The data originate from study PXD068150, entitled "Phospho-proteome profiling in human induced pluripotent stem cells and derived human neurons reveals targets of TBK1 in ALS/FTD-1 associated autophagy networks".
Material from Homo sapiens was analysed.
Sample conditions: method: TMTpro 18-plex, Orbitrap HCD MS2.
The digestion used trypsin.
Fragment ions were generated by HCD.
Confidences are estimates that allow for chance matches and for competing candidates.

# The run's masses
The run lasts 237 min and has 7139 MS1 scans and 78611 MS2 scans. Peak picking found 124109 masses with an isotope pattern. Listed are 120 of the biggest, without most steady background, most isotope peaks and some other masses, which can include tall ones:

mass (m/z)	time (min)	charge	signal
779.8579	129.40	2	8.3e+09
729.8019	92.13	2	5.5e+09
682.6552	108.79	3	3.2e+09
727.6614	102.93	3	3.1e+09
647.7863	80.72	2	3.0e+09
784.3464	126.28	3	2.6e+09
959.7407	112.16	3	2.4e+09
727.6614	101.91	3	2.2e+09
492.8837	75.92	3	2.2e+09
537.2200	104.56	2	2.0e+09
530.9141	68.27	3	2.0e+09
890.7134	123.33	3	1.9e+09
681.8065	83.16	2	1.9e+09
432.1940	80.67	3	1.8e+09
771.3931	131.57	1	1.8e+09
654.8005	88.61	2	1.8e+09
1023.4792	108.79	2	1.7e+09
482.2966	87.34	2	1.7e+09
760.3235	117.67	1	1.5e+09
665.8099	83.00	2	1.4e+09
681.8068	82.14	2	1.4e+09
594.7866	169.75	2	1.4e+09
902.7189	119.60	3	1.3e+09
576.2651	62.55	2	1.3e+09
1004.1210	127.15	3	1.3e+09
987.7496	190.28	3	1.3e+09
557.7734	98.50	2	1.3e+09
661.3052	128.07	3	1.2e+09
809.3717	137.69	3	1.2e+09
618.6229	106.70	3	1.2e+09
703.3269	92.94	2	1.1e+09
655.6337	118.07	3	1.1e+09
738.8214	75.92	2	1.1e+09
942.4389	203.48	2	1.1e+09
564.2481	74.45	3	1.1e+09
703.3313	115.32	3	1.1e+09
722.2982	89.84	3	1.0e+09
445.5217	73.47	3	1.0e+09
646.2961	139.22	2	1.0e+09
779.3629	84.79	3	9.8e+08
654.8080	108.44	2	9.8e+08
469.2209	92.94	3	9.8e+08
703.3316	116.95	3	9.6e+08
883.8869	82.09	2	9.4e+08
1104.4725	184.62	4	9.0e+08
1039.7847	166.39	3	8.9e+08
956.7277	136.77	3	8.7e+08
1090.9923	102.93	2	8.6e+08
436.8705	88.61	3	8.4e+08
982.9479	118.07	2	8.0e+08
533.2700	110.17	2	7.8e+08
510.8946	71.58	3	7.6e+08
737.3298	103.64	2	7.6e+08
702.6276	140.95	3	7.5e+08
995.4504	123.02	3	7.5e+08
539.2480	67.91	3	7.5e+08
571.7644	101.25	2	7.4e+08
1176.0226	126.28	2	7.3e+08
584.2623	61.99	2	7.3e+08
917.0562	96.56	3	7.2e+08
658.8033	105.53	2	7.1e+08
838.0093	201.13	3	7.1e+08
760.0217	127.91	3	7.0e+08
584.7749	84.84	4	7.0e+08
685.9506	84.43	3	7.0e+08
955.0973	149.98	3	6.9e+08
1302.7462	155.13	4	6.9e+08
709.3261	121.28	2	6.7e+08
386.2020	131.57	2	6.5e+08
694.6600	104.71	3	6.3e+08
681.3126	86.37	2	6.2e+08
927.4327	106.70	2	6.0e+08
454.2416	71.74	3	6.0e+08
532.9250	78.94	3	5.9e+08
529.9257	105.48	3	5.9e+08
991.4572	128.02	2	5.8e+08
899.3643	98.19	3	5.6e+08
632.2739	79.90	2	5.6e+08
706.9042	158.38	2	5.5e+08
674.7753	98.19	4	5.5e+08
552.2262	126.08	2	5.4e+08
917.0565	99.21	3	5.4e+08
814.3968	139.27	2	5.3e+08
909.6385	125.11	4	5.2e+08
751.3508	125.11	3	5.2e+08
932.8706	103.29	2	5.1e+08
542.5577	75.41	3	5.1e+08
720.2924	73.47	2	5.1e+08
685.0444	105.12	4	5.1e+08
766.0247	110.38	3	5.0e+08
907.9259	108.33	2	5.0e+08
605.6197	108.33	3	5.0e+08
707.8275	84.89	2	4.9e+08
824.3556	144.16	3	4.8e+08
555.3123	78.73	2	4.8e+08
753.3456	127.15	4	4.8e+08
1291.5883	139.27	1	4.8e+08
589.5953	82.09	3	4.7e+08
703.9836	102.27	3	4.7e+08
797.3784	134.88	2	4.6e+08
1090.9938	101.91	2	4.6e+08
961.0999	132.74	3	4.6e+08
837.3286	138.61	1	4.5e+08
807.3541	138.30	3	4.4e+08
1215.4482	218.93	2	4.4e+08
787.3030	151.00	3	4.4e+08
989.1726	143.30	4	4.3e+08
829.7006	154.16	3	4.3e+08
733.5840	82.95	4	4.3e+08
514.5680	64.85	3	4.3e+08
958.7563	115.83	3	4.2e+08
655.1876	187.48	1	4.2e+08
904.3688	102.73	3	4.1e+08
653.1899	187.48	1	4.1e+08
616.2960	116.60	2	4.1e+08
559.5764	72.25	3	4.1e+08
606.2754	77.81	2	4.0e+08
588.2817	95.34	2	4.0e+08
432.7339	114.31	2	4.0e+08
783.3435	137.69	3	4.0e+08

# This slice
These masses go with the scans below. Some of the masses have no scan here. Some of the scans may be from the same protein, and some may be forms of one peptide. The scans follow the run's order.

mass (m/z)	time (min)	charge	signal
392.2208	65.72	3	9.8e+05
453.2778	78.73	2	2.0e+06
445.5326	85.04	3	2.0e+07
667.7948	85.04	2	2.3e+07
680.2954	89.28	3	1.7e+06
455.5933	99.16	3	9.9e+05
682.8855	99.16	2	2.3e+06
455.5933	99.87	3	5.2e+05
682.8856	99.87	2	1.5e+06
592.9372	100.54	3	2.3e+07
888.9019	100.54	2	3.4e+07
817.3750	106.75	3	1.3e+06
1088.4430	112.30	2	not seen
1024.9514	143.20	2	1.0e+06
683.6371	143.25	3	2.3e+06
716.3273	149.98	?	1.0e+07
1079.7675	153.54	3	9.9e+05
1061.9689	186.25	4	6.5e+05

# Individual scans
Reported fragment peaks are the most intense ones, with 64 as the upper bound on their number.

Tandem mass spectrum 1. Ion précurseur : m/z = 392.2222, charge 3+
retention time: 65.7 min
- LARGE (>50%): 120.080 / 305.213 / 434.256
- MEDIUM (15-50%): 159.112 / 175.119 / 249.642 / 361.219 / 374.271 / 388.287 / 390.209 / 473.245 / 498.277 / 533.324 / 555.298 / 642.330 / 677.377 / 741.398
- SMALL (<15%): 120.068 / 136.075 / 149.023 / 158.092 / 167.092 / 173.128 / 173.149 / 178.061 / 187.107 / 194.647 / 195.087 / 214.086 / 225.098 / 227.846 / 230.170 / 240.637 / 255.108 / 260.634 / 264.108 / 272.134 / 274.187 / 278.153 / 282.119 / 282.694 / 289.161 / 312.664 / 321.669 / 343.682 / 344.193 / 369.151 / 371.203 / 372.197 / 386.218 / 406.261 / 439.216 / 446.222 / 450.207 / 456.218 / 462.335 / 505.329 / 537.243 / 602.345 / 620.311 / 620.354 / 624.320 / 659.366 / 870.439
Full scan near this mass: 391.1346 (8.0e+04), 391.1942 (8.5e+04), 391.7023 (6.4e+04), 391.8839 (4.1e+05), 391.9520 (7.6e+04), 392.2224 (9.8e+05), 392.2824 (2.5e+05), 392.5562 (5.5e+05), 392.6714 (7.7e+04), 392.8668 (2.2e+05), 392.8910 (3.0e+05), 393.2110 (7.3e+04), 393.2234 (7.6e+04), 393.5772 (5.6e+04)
Ions assigned: 175.119 [y1] | 274.187 [y2] | 361.219 [y3] | 498.277 [y4] | 249.642 [y4 2+] | 555.298 [y5] | 278.153 [y5 2+] | 642.330 [y6] | 321.669 [y6 2+] | 741.398 [y7] | 371.203 [y7 2+] | 434.256 [b1] | 533.324 [b2] | 620.354 [b3] | 677.377 [b4] | 158.092 [y1-NH3] | 344.193 [y3-NH3] | 240.637 [y4-H2O 2+] | 624.320 [y6-H2O] | 312.664 [y6-H2O 2+] | 602.345 [b3-H2O] | 659.366 [b4-H2O] | 406.261 [a1] | 505.329 [a2] | 386.218 [parent-H2O 3+] | 159.112 [internal VS-CO] | 167.092 [internal GH-CO] | 187.107 [internal VS] | 195.087 [internal GH] | 225.098 [internal HS] | 264.108 [internal SGH-H2O] | 282.119 [internal SGH] | 369.151 [internal SGHS] | 305.213 [intact tag]
Top hit: (tmtpro)-EVSGHSVR
How sure: 99%

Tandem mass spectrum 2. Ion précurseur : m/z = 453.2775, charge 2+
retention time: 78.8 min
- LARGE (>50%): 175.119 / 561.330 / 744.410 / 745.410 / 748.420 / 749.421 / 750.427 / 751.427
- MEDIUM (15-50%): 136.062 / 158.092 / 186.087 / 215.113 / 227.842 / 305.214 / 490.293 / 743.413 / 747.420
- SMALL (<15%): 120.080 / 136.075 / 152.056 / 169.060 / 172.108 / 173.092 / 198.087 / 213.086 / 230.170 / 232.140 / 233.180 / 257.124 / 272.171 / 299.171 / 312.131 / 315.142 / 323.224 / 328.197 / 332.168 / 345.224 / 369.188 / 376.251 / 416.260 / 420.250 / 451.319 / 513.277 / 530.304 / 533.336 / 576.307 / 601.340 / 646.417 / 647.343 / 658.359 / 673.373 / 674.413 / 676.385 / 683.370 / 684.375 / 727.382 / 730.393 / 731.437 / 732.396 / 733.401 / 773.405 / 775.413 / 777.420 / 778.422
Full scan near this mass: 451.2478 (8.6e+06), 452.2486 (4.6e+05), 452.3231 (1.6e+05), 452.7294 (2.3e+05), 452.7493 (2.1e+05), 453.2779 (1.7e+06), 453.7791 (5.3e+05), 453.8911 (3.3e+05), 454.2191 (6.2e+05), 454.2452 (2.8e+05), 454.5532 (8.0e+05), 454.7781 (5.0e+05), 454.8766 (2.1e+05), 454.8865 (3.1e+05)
Ions assigned: 175.119 [y1] | 232.140 [y2] | 345.224 [y3] | 530.304 [y6] | 376.251 [b1] | 561.330 [b4] | 674.413 [b5] | 731.437 [b6] | 158.092 [y1-NH3] | 215.113 [y2-NH3] | 328.197 [y3-NH3] | 513.277 [y6-NH3] | 533.336 [a4] | 646.417 [a5] | 186.087 [internal AGG] | 299.171 [internal AGGI] | 305.214 [intact tag]
Top hit: (tmtpro)-AAGGIGR
How sure: 40%

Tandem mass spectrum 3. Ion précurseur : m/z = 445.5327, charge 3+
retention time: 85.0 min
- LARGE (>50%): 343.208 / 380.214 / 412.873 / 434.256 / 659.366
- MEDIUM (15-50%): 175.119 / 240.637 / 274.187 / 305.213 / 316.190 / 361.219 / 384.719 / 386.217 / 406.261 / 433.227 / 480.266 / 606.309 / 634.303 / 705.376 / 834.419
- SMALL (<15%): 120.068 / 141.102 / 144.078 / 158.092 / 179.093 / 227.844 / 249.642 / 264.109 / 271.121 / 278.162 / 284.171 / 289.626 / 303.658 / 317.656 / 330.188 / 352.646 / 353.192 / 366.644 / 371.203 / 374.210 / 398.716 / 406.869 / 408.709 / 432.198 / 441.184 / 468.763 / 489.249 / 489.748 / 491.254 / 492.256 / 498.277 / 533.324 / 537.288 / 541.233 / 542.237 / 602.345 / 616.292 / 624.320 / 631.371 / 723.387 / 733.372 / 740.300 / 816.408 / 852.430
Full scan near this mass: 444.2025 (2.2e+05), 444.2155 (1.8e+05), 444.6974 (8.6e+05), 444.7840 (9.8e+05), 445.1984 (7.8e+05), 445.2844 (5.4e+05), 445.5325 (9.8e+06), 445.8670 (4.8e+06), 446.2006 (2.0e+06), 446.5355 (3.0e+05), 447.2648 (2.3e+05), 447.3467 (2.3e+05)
Compared with scan 1, this peptide measures about 159.93 Da heavier. Recurring here: scan 1's b1, b2, y1 and y2.
Ions assigned: 175.119 [y1] | 274.187 [y2] | 441.184 [y3] | 289.626 [y4 2+] | 434.256 [b1] | 533.324 [b2] | 158.092 [y1-NH3] | 343.208 [y3-H3PO4] | 480.266 [y4-H3PO4] | 240.637 [y4-H3PO4 2+] | 537.288 [y5-H3PO4] | 352.646 [y6-H3PO4 2+] | 602.345 [b3-H3PO4] | 659.366 [b4-H3PO4] | 398.716 [b5-H3PO4 2+] | 406.261 [a1] | 412.873 [parent-H3PO4 3+] | 305.213 [intact tag]
Top hit: (tmtpro)-EVS(ph)GHS(ph)VR
How sure: 99%

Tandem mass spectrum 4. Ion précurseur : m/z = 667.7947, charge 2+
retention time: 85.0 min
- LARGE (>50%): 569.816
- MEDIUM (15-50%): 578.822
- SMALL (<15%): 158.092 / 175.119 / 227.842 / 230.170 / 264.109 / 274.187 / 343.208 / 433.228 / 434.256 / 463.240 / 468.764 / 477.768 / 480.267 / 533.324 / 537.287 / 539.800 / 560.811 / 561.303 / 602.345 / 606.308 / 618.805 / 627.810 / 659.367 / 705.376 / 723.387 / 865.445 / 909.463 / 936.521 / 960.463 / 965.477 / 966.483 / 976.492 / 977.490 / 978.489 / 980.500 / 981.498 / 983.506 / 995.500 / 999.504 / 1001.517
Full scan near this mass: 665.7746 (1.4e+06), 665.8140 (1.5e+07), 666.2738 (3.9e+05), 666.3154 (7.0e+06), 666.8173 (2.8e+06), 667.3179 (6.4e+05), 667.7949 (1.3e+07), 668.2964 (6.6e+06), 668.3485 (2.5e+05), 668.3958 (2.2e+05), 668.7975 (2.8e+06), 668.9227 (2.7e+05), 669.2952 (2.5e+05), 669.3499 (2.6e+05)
The same neutral mass as scan 3, at another charge and at about the same time. Shared peaks include that scan's b1, b2, y1 and y2.
Ions assigned: 175.119 [y1] | 274.187 [y2] | 434.256 [b1] | 533.324 [b2] | 158.092 [y1-NH3] | 343.208 [y3-H3PO4] | 480.267 [y4-H3PO4] | 537.287 [y5-H3PO4] | 602.345 [b3-H3PO4] | 659.367 [b4-H3PO4] | 618.805 [parent-H3PO4 2+]
Top hit: (tmtpro)-EVS(ph)GHS(ph)VR
How sure: 99%

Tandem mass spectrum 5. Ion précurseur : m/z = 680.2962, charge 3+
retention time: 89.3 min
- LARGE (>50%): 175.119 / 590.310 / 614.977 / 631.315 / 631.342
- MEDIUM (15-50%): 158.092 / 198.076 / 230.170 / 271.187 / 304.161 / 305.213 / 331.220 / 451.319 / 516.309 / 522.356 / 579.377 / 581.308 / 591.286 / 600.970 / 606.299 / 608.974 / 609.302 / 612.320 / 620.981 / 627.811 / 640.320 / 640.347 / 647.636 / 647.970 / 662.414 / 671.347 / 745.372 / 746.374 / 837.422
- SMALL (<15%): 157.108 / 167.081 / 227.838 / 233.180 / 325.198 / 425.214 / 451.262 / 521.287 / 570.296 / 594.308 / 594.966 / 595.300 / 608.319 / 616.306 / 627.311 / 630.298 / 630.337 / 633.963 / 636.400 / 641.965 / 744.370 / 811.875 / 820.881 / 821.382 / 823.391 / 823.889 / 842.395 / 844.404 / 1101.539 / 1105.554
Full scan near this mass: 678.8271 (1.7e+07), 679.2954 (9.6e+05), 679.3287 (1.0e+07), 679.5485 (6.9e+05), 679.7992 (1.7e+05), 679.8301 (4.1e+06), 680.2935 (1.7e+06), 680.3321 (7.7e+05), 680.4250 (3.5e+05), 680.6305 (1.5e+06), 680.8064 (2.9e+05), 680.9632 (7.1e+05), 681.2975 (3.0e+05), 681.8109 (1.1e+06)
Ions assigned: 175.119 [y1] | 331.220 [y2] | 521.287 [b2] | 157.108 [y1-H2O] | 158.092 [y1-NH3] | 612.320 [y5-H3PO4] | 627.311 [y10-H3PO4 2+] | 590.310 [b3-H3PO4] | 616.306 [b8-H3PO4 2+] | 647.636 [parent-H3PO4 3+] | 305.213 [intact tag] | 627.811 [y10-H3PO4 2+ iso1] | 647.970 [parent-H3PO4 3+ iso1]
Top hit: (tmtpro)-SES(ph)PC(cam)LRDS(ph)PDRR
How sure: 90%

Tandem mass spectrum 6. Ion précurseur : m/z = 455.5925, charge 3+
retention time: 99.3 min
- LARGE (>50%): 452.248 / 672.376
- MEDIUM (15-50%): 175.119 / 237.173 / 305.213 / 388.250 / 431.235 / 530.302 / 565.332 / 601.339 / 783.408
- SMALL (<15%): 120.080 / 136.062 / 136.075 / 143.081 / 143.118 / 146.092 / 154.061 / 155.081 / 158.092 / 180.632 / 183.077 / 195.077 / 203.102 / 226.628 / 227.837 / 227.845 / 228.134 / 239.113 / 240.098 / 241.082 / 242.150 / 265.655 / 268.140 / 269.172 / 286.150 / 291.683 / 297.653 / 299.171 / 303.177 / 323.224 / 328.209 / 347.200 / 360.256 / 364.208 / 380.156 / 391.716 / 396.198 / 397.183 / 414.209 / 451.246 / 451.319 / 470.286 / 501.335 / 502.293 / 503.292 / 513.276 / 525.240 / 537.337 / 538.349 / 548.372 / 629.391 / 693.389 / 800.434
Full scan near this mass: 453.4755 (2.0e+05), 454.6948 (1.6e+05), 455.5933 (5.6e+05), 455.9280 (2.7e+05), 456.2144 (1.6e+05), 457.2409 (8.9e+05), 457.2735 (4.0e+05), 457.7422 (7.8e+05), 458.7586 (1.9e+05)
Ions assigned: 175.119 [y1] | 303.177 [y2] | 431.235 [y3] | 530.302 [y4] | 265.655 [y4 2+] | 601.339 [y5] | 672.376 [y6] | 800.434 [y7] | 452.248 [b1] | 565.332 [b2] | 693.389 [b3] | 158.092 [y1-NH3] | 286.150 [y2-NH3] | 414.209 [y3-NH3] | 513.276 [y4-NH3] | 783.408 [y7-NH3] | 501.335 [b2-CH4SO] | 629.391 [b3-CH4SO] | 537.337 [a2] | 143.081 [internal AA] | 228.134 [internal VQ] | 242.150 [internal IQ] | 299.171 [internal AVQ] | 305.213 [intact tag]
Top hit: (tmtpro)-M(ox)IQAAVQQR
How sure: 99%

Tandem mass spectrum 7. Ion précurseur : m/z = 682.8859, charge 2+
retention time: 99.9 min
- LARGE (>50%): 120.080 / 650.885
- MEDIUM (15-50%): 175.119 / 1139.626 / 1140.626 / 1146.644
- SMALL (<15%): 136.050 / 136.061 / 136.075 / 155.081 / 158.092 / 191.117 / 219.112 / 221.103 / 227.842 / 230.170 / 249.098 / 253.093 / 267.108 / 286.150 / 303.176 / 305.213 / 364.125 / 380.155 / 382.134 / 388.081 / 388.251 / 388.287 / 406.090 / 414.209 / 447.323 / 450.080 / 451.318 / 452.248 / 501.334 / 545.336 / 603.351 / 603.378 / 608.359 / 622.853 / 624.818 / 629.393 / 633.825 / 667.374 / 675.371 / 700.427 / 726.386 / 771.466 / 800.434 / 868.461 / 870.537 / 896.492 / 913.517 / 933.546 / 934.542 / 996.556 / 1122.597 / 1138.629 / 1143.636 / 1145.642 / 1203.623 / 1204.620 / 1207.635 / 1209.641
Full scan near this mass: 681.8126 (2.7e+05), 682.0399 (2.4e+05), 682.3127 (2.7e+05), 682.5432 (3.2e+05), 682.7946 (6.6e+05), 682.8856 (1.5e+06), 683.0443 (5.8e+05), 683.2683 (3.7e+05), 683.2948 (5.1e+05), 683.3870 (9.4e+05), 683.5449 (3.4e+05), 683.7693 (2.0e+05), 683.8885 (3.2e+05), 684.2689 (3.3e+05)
The same neutral mass as scan 6, at another charge. The peaks in common include that scan's b1, y1, y2 and y7.
Ions assigned: 175.119 [y1] | 303.176 [y2] | 800.434 [y7] | 913.517 [y8] | 452.248 [b1] | 158.092 [y1-NH3] | 286.150 [y2-NH3] | 414.209 [y3-NH3] | 896.492 [y8-NH3] | 501.334 [b2-CH4SO] | 629.393 [b3-CH4SO] | 700.427 [b4-CH4SO] | 771.466 [b5-CH4SO] | 870.537 [b6-CH4SO] | 650.885 [parent-CH4SO 2+] | 305.213 [intact tag]
Top hit: (tmtpro)-M(ox)IQAAVQQR
How sure: 90%

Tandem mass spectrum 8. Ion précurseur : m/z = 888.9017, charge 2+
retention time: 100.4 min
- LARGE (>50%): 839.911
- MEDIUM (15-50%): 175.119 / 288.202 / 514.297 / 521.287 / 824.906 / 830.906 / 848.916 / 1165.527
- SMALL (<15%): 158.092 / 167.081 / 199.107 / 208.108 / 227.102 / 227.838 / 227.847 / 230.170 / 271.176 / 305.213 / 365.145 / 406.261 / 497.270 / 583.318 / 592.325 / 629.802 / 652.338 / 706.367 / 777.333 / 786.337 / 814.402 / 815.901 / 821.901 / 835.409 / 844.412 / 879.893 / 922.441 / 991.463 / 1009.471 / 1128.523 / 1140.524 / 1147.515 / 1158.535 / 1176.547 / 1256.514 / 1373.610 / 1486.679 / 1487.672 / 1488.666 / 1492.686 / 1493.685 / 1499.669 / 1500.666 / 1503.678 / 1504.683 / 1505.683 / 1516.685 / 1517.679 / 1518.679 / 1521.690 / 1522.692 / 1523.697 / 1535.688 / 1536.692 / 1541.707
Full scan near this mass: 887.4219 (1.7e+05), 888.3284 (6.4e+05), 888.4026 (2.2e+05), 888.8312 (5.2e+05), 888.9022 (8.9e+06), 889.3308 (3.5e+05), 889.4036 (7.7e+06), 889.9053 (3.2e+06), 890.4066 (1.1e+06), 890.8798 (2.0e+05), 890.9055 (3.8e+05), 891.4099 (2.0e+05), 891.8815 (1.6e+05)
Ions assigned: 175.119 [y1] | 288.202 [y2] | 514.297 [y4] | 1256.514 [y11] | 406.261 [b1] | 521.287 [b2] | 592.325 [b3] | 706.367 [b4] | 835.409 [b5] | 922.441 [b6] | 1009.471 [b7] | 158.092 [y1-NH3] | 271.176 [y2-NH3] | 497.270 [y4-NH3] | 583.318 [y5-H3PO4] | 844.412 [y8-H3PO4] | 1158.535 [y11-H3PO4] | 991.463 [b7-H2O] | 1165.527 [b9-H3PO4] | 839.911 [parent-H3PO4 2+] | 879.893 [parent-H2O 2+] | 199.107 [internal PE-CO] | 227.102 [internal PE] | 305.213 [intact tag]
Top hit: (tmtpro)-TDANESSSS(ph)PEIR
How sure: 98%

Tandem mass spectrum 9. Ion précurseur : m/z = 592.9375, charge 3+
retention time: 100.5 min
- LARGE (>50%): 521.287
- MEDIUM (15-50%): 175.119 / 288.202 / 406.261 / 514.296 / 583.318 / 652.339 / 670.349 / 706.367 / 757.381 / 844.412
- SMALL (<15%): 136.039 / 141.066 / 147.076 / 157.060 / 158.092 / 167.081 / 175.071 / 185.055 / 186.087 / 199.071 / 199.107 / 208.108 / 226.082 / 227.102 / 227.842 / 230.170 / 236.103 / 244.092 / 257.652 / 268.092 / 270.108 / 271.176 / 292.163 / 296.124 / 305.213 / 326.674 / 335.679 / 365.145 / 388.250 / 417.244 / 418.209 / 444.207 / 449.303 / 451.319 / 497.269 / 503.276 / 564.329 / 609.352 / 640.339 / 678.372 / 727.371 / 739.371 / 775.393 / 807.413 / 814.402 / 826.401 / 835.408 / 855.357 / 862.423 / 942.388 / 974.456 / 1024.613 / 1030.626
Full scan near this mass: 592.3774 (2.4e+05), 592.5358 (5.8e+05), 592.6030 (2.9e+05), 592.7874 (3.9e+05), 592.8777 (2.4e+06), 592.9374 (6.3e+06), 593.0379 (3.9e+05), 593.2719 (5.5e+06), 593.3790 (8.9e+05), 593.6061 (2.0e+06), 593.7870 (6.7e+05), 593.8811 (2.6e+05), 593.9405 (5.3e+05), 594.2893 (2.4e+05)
Same neutral mass as scan 8, in a different charge state and at about the same time. The peaks in common include that scan's b1, b2, b4, b5, y1, y2 and y4.
Ions assigned: 175.119 [y1] | 288.202 [y2] | 417.244 [y3] | 514.296 [y4] | 257.652 [y4 2+] | 855.357 [y7] | 942.388 [y8] | 406.261 [b1] | 521.287 [b2] | 706.367 [b4] | 835.408 [b5] | 158.092 [y1-NH3] | 271.176 [y2-NH3] | 497.269 [y4-NH3] | 583.318 [y5-H3PO4] | 292.163 [y5-H3PO4 2+] | 670.349 [y6-H3PO4] | 335.679 [y6-H3PO4 2+] | 757.381 [y7-H3PO4] | 844.412 [y8-H3PO4] | 503.276 [b2-H2O] | 564.329 [a3] | 678.372 [a4] | 807.413 [a5] | 147.076 [internal SS-CO] | 157.060 [internal SS-H2O] | 175.071 [internal SS] | 186.087 [internal AN] | 199.107 [internal PE-CO] | 226.082 [internal NE-H2O] | 227.102 [internal PE] | 244.092 [internal NE] | 305.213 [intact tag]
Top hit: (tmtpro)-TDANESSSS(ph)PEIR
How sure: 99%

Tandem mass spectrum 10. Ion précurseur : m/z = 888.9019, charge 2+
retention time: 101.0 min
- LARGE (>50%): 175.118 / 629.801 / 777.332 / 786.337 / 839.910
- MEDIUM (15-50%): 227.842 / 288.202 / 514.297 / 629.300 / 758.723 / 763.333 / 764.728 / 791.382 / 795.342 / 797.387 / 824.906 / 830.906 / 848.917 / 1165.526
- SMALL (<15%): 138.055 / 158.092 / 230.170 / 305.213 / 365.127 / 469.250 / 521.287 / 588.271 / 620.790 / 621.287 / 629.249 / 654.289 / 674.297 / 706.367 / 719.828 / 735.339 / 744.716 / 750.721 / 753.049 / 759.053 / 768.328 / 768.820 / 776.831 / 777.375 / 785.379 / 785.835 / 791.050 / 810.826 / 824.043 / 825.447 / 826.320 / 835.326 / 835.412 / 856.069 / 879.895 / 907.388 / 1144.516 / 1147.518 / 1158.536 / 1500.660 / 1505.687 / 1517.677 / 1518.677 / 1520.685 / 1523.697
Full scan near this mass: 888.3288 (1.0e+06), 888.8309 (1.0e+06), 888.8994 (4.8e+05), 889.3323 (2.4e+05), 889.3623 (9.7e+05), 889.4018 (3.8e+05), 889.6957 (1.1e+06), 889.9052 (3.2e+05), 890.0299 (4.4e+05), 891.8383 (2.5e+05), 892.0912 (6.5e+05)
Same precursor as scan 8. The peaks in common include scan 8's b2, b4, b5, y1, y2 and y4.
Ions assigned: 175.118 [y1] | 288.202 [y2] | 514.297 [y4] | 768.328 [y6] | 521.287 [b2] | 706.367 [b4] | 835.412 [b5] | 158.092 [y1-NH3] | 1158.536 [y11-H3PO4] | 1165.526 [b9-H3PO4] | 839.910 [parent-H3PO4 2+] | 879.895 [parent-H2O 2+] | 305.213 [intact tag]
Top hit: (tmtpro)-TDANESSSS(ph)PEIR
How sure: 70%
Other candidates: (tmtpro)-TDANESSS(ph)SPEIR - 10%; (tmtpro)-TDANES(ph)SSSPEIR - 10%; (tmtpro)-TDANESS(ph)SSPEIR - 5%
Positional isomers that this scan does not fully resolve.

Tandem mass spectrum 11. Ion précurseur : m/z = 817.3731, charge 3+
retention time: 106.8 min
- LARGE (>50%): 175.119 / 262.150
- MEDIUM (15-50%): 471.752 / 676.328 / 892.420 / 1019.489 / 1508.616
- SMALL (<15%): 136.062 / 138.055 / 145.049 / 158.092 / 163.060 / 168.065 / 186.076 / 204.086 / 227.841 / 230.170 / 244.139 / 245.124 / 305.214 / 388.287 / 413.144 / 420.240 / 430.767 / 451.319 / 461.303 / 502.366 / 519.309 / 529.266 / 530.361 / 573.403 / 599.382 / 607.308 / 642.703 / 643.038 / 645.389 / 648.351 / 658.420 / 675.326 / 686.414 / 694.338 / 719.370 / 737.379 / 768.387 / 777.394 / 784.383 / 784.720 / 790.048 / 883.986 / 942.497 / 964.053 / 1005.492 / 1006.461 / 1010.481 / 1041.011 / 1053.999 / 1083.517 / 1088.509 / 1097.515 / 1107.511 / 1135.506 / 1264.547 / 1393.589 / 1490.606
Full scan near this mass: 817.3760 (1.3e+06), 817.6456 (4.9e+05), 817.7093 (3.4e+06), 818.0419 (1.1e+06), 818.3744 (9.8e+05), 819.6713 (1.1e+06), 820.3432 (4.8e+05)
Ions assigned: 175.119 [y1] | 262.150 [y2] | 413.144 [y3] | 942.497 [y5] | 471.752 [y5 2+] | 529.266 [y6 2+] | 420.240 [b1] | 519.309 [b2] | 648.351 [b3] | 777.394 [b4] | 892.420 [b5] | 1006.461 [b6] | 1135.506 [b7] | 1264.547 [b8] | 1393.589 [b9] | 1508.616 [b10] | 1019.489 [b12 2+] | 158.092 [y1-NH3] | 244.139 [y2-H2O] | 245.124 [y2-NH3] | 1490.606 [b10-H2O] | 1010.481 [b12-H2O 2+] | 1107.511 [a7] | 502.366 [internal PK(tmtpro)-CO] | 530.361 [internal PK(tmtpro)] | 645.389 [internal DPK(tmtpro)] | 768.387 [internal PK(tmtpro)C(triox)S] | 305.214 [intact tag]
Top hit: (tmtpro)-DVEEDNEEEDPK(tmtpro)C(triox)SR
How sure: 90%

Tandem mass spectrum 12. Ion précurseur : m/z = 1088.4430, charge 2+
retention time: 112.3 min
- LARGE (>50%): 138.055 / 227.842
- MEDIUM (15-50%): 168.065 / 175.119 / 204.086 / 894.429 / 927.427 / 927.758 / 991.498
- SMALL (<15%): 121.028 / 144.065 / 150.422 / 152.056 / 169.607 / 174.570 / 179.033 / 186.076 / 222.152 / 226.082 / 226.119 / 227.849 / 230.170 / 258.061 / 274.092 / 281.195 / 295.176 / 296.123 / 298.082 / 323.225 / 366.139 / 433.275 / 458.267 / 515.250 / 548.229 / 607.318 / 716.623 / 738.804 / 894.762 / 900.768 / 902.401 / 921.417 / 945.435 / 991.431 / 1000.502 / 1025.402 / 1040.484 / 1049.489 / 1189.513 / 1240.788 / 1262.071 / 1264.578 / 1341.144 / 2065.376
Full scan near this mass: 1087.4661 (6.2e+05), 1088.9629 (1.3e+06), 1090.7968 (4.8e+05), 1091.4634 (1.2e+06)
Ions assigned: nothing assigned
Top hit: no reliable match

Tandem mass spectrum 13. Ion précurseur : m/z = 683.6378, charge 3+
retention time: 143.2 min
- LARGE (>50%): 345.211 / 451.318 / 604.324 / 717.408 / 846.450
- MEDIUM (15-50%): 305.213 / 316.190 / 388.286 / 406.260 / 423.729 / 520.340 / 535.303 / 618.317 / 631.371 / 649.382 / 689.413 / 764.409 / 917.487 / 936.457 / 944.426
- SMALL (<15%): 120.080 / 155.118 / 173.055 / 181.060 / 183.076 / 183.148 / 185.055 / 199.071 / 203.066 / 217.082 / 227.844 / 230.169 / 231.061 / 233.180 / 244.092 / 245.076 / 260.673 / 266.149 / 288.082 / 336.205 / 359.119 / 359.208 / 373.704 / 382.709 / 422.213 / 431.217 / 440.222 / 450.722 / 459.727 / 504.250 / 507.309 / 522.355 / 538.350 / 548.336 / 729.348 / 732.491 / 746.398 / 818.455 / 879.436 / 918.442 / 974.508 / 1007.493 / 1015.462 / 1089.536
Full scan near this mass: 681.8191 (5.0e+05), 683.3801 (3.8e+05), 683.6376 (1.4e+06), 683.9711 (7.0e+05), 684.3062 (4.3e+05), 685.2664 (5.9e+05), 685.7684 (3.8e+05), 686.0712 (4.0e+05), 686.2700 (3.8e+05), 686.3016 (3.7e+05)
Ions assigned: 451.318 [y1] | 618.317 [y2] | 406.260 [b1] | 535.303 [b2] | 944.426 [b5] | 1015.462 [b6] | 520.340 [y2-H3PO4] | 260.673 [y2-H3PO4 2+] | 649.382 [y3-H3PO4] | 729.348 [y3-H2O] | 764.409 [y4-H3PO4] | 382.709 [y4-H3PO4 2+] | 879.436 [y5-H3PO4] | 440.222 [y5-H3PO4 2+] | 936.457 [y6-H3PO4] | 1007.493 [y7-H3PO4] | 504.250 [y7-H3PO4 2+] | 604.324 [b3-H3PO4] | 717.408 [b4-H3PO4] | 846.450 [b5-H3PO4] | 917.487 [b6-H3PO4] | 974.508 [b7-H3PO4] | 1089.536 [b8-H3PO4] | 507.309 [a2] | 173.055 [internal GD] | 203.066 [internal DD-CO] | 217.082 [internal DE-CO] | 231.061 [internal DD] | 244.092 [internal AGD] | 245.076 [internal DE] | 288.082 [internal GDD] | 359.119 [internal AGDD] | 305.213 [intact tag]
Top hit: (tmtpro)-TES(ph)LEAGDDES(ph)K(tmtpro)
How sure: 99%

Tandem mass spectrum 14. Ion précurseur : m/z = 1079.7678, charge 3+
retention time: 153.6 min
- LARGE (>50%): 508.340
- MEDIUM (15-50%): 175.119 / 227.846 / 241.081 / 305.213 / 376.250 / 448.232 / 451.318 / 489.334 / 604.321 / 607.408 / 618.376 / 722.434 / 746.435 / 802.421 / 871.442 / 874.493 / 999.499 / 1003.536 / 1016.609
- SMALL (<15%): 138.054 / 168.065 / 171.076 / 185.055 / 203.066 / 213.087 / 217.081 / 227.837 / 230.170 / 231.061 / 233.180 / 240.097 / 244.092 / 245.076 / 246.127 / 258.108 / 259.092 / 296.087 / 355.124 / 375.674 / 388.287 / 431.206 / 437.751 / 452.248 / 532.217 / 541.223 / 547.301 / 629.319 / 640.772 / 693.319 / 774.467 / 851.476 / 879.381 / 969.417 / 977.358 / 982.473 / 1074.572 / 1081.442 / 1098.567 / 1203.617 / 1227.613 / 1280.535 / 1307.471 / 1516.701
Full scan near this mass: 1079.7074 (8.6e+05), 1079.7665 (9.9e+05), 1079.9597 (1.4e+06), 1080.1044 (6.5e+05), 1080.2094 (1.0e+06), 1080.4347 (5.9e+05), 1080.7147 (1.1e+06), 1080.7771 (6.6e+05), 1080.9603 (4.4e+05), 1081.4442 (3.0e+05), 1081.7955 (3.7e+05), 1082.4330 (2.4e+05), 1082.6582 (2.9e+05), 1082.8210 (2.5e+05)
Ions assigned: 175.119 [y1] | 448.232 [y3] | 547.301 [y4] | 604.321 [y5] | 802.421 [y7] | 969.417 [y8] | 452.248 [b1] | 977.358 [b6] | 1307.471 [b9] | 431.206 [y3-NH3] | 871.442 [y8-H3PO4] | 999.499 [y9-H3PO4] | 1098.567 [y10-H3PO4] | 1227.613 [y11-H3PO4] | 1516.701 [y14-H3PO4] | 693.319 [b4-H3PO4] | 879.381 [b6-H3PO4] | 1081.442 [b8-H3PO4] | 1280.535 [b10-H3PO4] | 305.213 [intact tag]
Top hit: (tmtpro)-M(ox)GS(ph)DGESDQASGTSSDEVQS(ph)PTGVC(cam)LR
How sure: 99%

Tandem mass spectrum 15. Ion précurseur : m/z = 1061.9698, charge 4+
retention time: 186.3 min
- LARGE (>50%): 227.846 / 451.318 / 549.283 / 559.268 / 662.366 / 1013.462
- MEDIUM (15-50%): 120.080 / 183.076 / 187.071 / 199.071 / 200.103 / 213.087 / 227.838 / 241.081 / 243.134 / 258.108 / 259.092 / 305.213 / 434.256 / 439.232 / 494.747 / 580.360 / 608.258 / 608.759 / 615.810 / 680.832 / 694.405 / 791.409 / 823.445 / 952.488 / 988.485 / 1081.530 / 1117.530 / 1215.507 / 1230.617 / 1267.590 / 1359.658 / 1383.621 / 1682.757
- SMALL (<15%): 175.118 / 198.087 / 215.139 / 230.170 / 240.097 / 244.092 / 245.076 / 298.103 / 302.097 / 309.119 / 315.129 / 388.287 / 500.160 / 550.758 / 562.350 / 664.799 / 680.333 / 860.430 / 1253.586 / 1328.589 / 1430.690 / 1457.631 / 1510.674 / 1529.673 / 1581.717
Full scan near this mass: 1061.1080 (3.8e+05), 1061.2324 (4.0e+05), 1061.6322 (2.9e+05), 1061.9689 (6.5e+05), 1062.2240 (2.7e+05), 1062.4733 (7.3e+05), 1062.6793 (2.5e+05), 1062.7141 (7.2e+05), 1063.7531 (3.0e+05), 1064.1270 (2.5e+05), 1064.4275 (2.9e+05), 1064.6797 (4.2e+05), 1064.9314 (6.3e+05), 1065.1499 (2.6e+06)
Ions assigned: 451.318 [y1] | 580.360 [y2] | 694.405 [y3] | 823.445 [y4] | 952.488 [y5] | 1081.530 [y6] | 1267.590 [y8] | 1510.674 [y10] | 1581.717 [y11] | 1682.757 [y12] | 434.256 [b1] | 549.283 [b2] | 662.366 [b3] | 791.409 [b4] | 1215.507 [b7] | 1328.589 [b8] | 1457.631 [b9] | 562.350 [y2-H2O] | 860.430 [b5-H3PO4] | 988.485 [b6-H3PO4] | 1117.530 [b7-H3PO4] | 1230.617 [b8-H3PO4] | 1359.658 [b9-H3PO4] | 1430.690 [b10-H3PO4] | 187.071 [internal EG] | 200.103 [internal AQ] | 215.139 [internal LT] | 240.097 [internal QE-H2O] | 241.081 [internal EE-H2O] | 243.134 [internal IE] | 244.092 [internal QD] | 245.076 [internal ED] | 258.108 [internal QE] | 259.092 [internal EE] | 302.097 [internal GED] | 315.129 [internal QEG] | 120.080 [immonium F] | 305.213 [intact tag]
Top hit: (tmtpro)-EDIES(ph)QEIEAQEGEDDTFLTAQDGEEEENEK(tmtpro)
How sure: 99%

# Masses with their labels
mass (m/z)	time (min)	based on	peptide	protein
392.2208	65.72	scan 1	(tmtpro)-EVSGHSVR	SLTM
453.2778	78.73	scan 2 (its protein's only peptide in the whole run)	(tmtpro)-AAGGIGR (only a guess)	IGFN1, if the peptide is right (rests on one peptide)
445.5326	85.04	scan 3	(tmtpro)-EVS(ph)GHS(ph)VR	SLTM
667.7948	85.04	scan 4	(tmtpro)-EVS(ph)GHS(ph)VR	SLTM
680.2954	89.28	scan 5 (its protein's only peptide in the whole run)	(tmtpro)-SES(ph)PC(cam)LRDS(ph)PDRR	SATB2 (rests on one peptide)
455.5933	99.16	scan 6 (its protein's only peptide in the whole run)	(tmtpro)-M(ox)IQAAVQQR	SHPK (rests on one peptide)
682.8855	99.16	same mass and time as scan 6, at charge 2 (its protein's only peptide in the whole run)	(tmtpro)-M(ox)IQAAVQQR	SHPK (rests on one peptide)
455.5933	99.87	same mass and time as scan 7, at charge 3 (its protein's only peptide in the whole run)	(tmtpro)-M(ox)IQAAVQQR	SHPK (rests on one peptide)
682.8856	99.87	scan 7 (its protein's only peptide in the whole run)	(tmtpro)-M(ox)IQAAVQQR	SHPK (rests on one peptide)
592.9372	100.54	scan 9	(tmtpro)-TDANESSSS(ph)PEIR	L3MBTL3
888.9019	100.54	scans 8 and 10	(tmtpro)-TDANESSSS(ph)PEIR	L3MBTL3
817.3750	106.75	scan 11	(tmtpro)-DVEEDNEEEDPK(tmtpro)C(triox)SR	L3MBTL3
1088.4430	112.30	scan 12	unassigned	-
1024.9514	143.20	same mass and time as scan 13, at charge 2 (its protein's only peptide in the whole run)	(tmtpro)-TES(ph)LEAGDDES(ph)K(tmtpro)	ZC3H13 (rests on one peptide)
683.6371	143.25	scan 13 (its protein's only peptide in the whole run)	(tmtpro)-TES(ph)LEAGDDES(ph)K(tmtpro)	ZC3H13 (rests on one peptide)
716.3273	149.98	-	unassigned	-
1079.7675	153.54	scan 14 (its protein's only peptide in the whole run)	(tmtpro)-M(ox)GS(ph)DGESDQASGTSSDEVQS(ph)PTGVC(cam)LR	CDK17 (rests on one peptide)
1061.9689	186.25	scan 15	(tmtpro)-EDIES(ph)QEIEAQEGEDDTFLTAQDGEEEENEK(tmtpro)	SLTM

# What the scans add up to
- Scans 1, 3, 4 and 15: 2 peptides of SAFB-like transcription modulator (SLTM, Q9NWH9). These scans cover residues 166-196 and 907-914 of its 1034 residues.
- Scans 8, 9, 10 and 11: 2 peptides of Lethal(3)malignant brain tumor-like protein 3 (L3MBTL3, Q96JM7). These scans cover residues 157-171 and 617-629 of its 780 residues.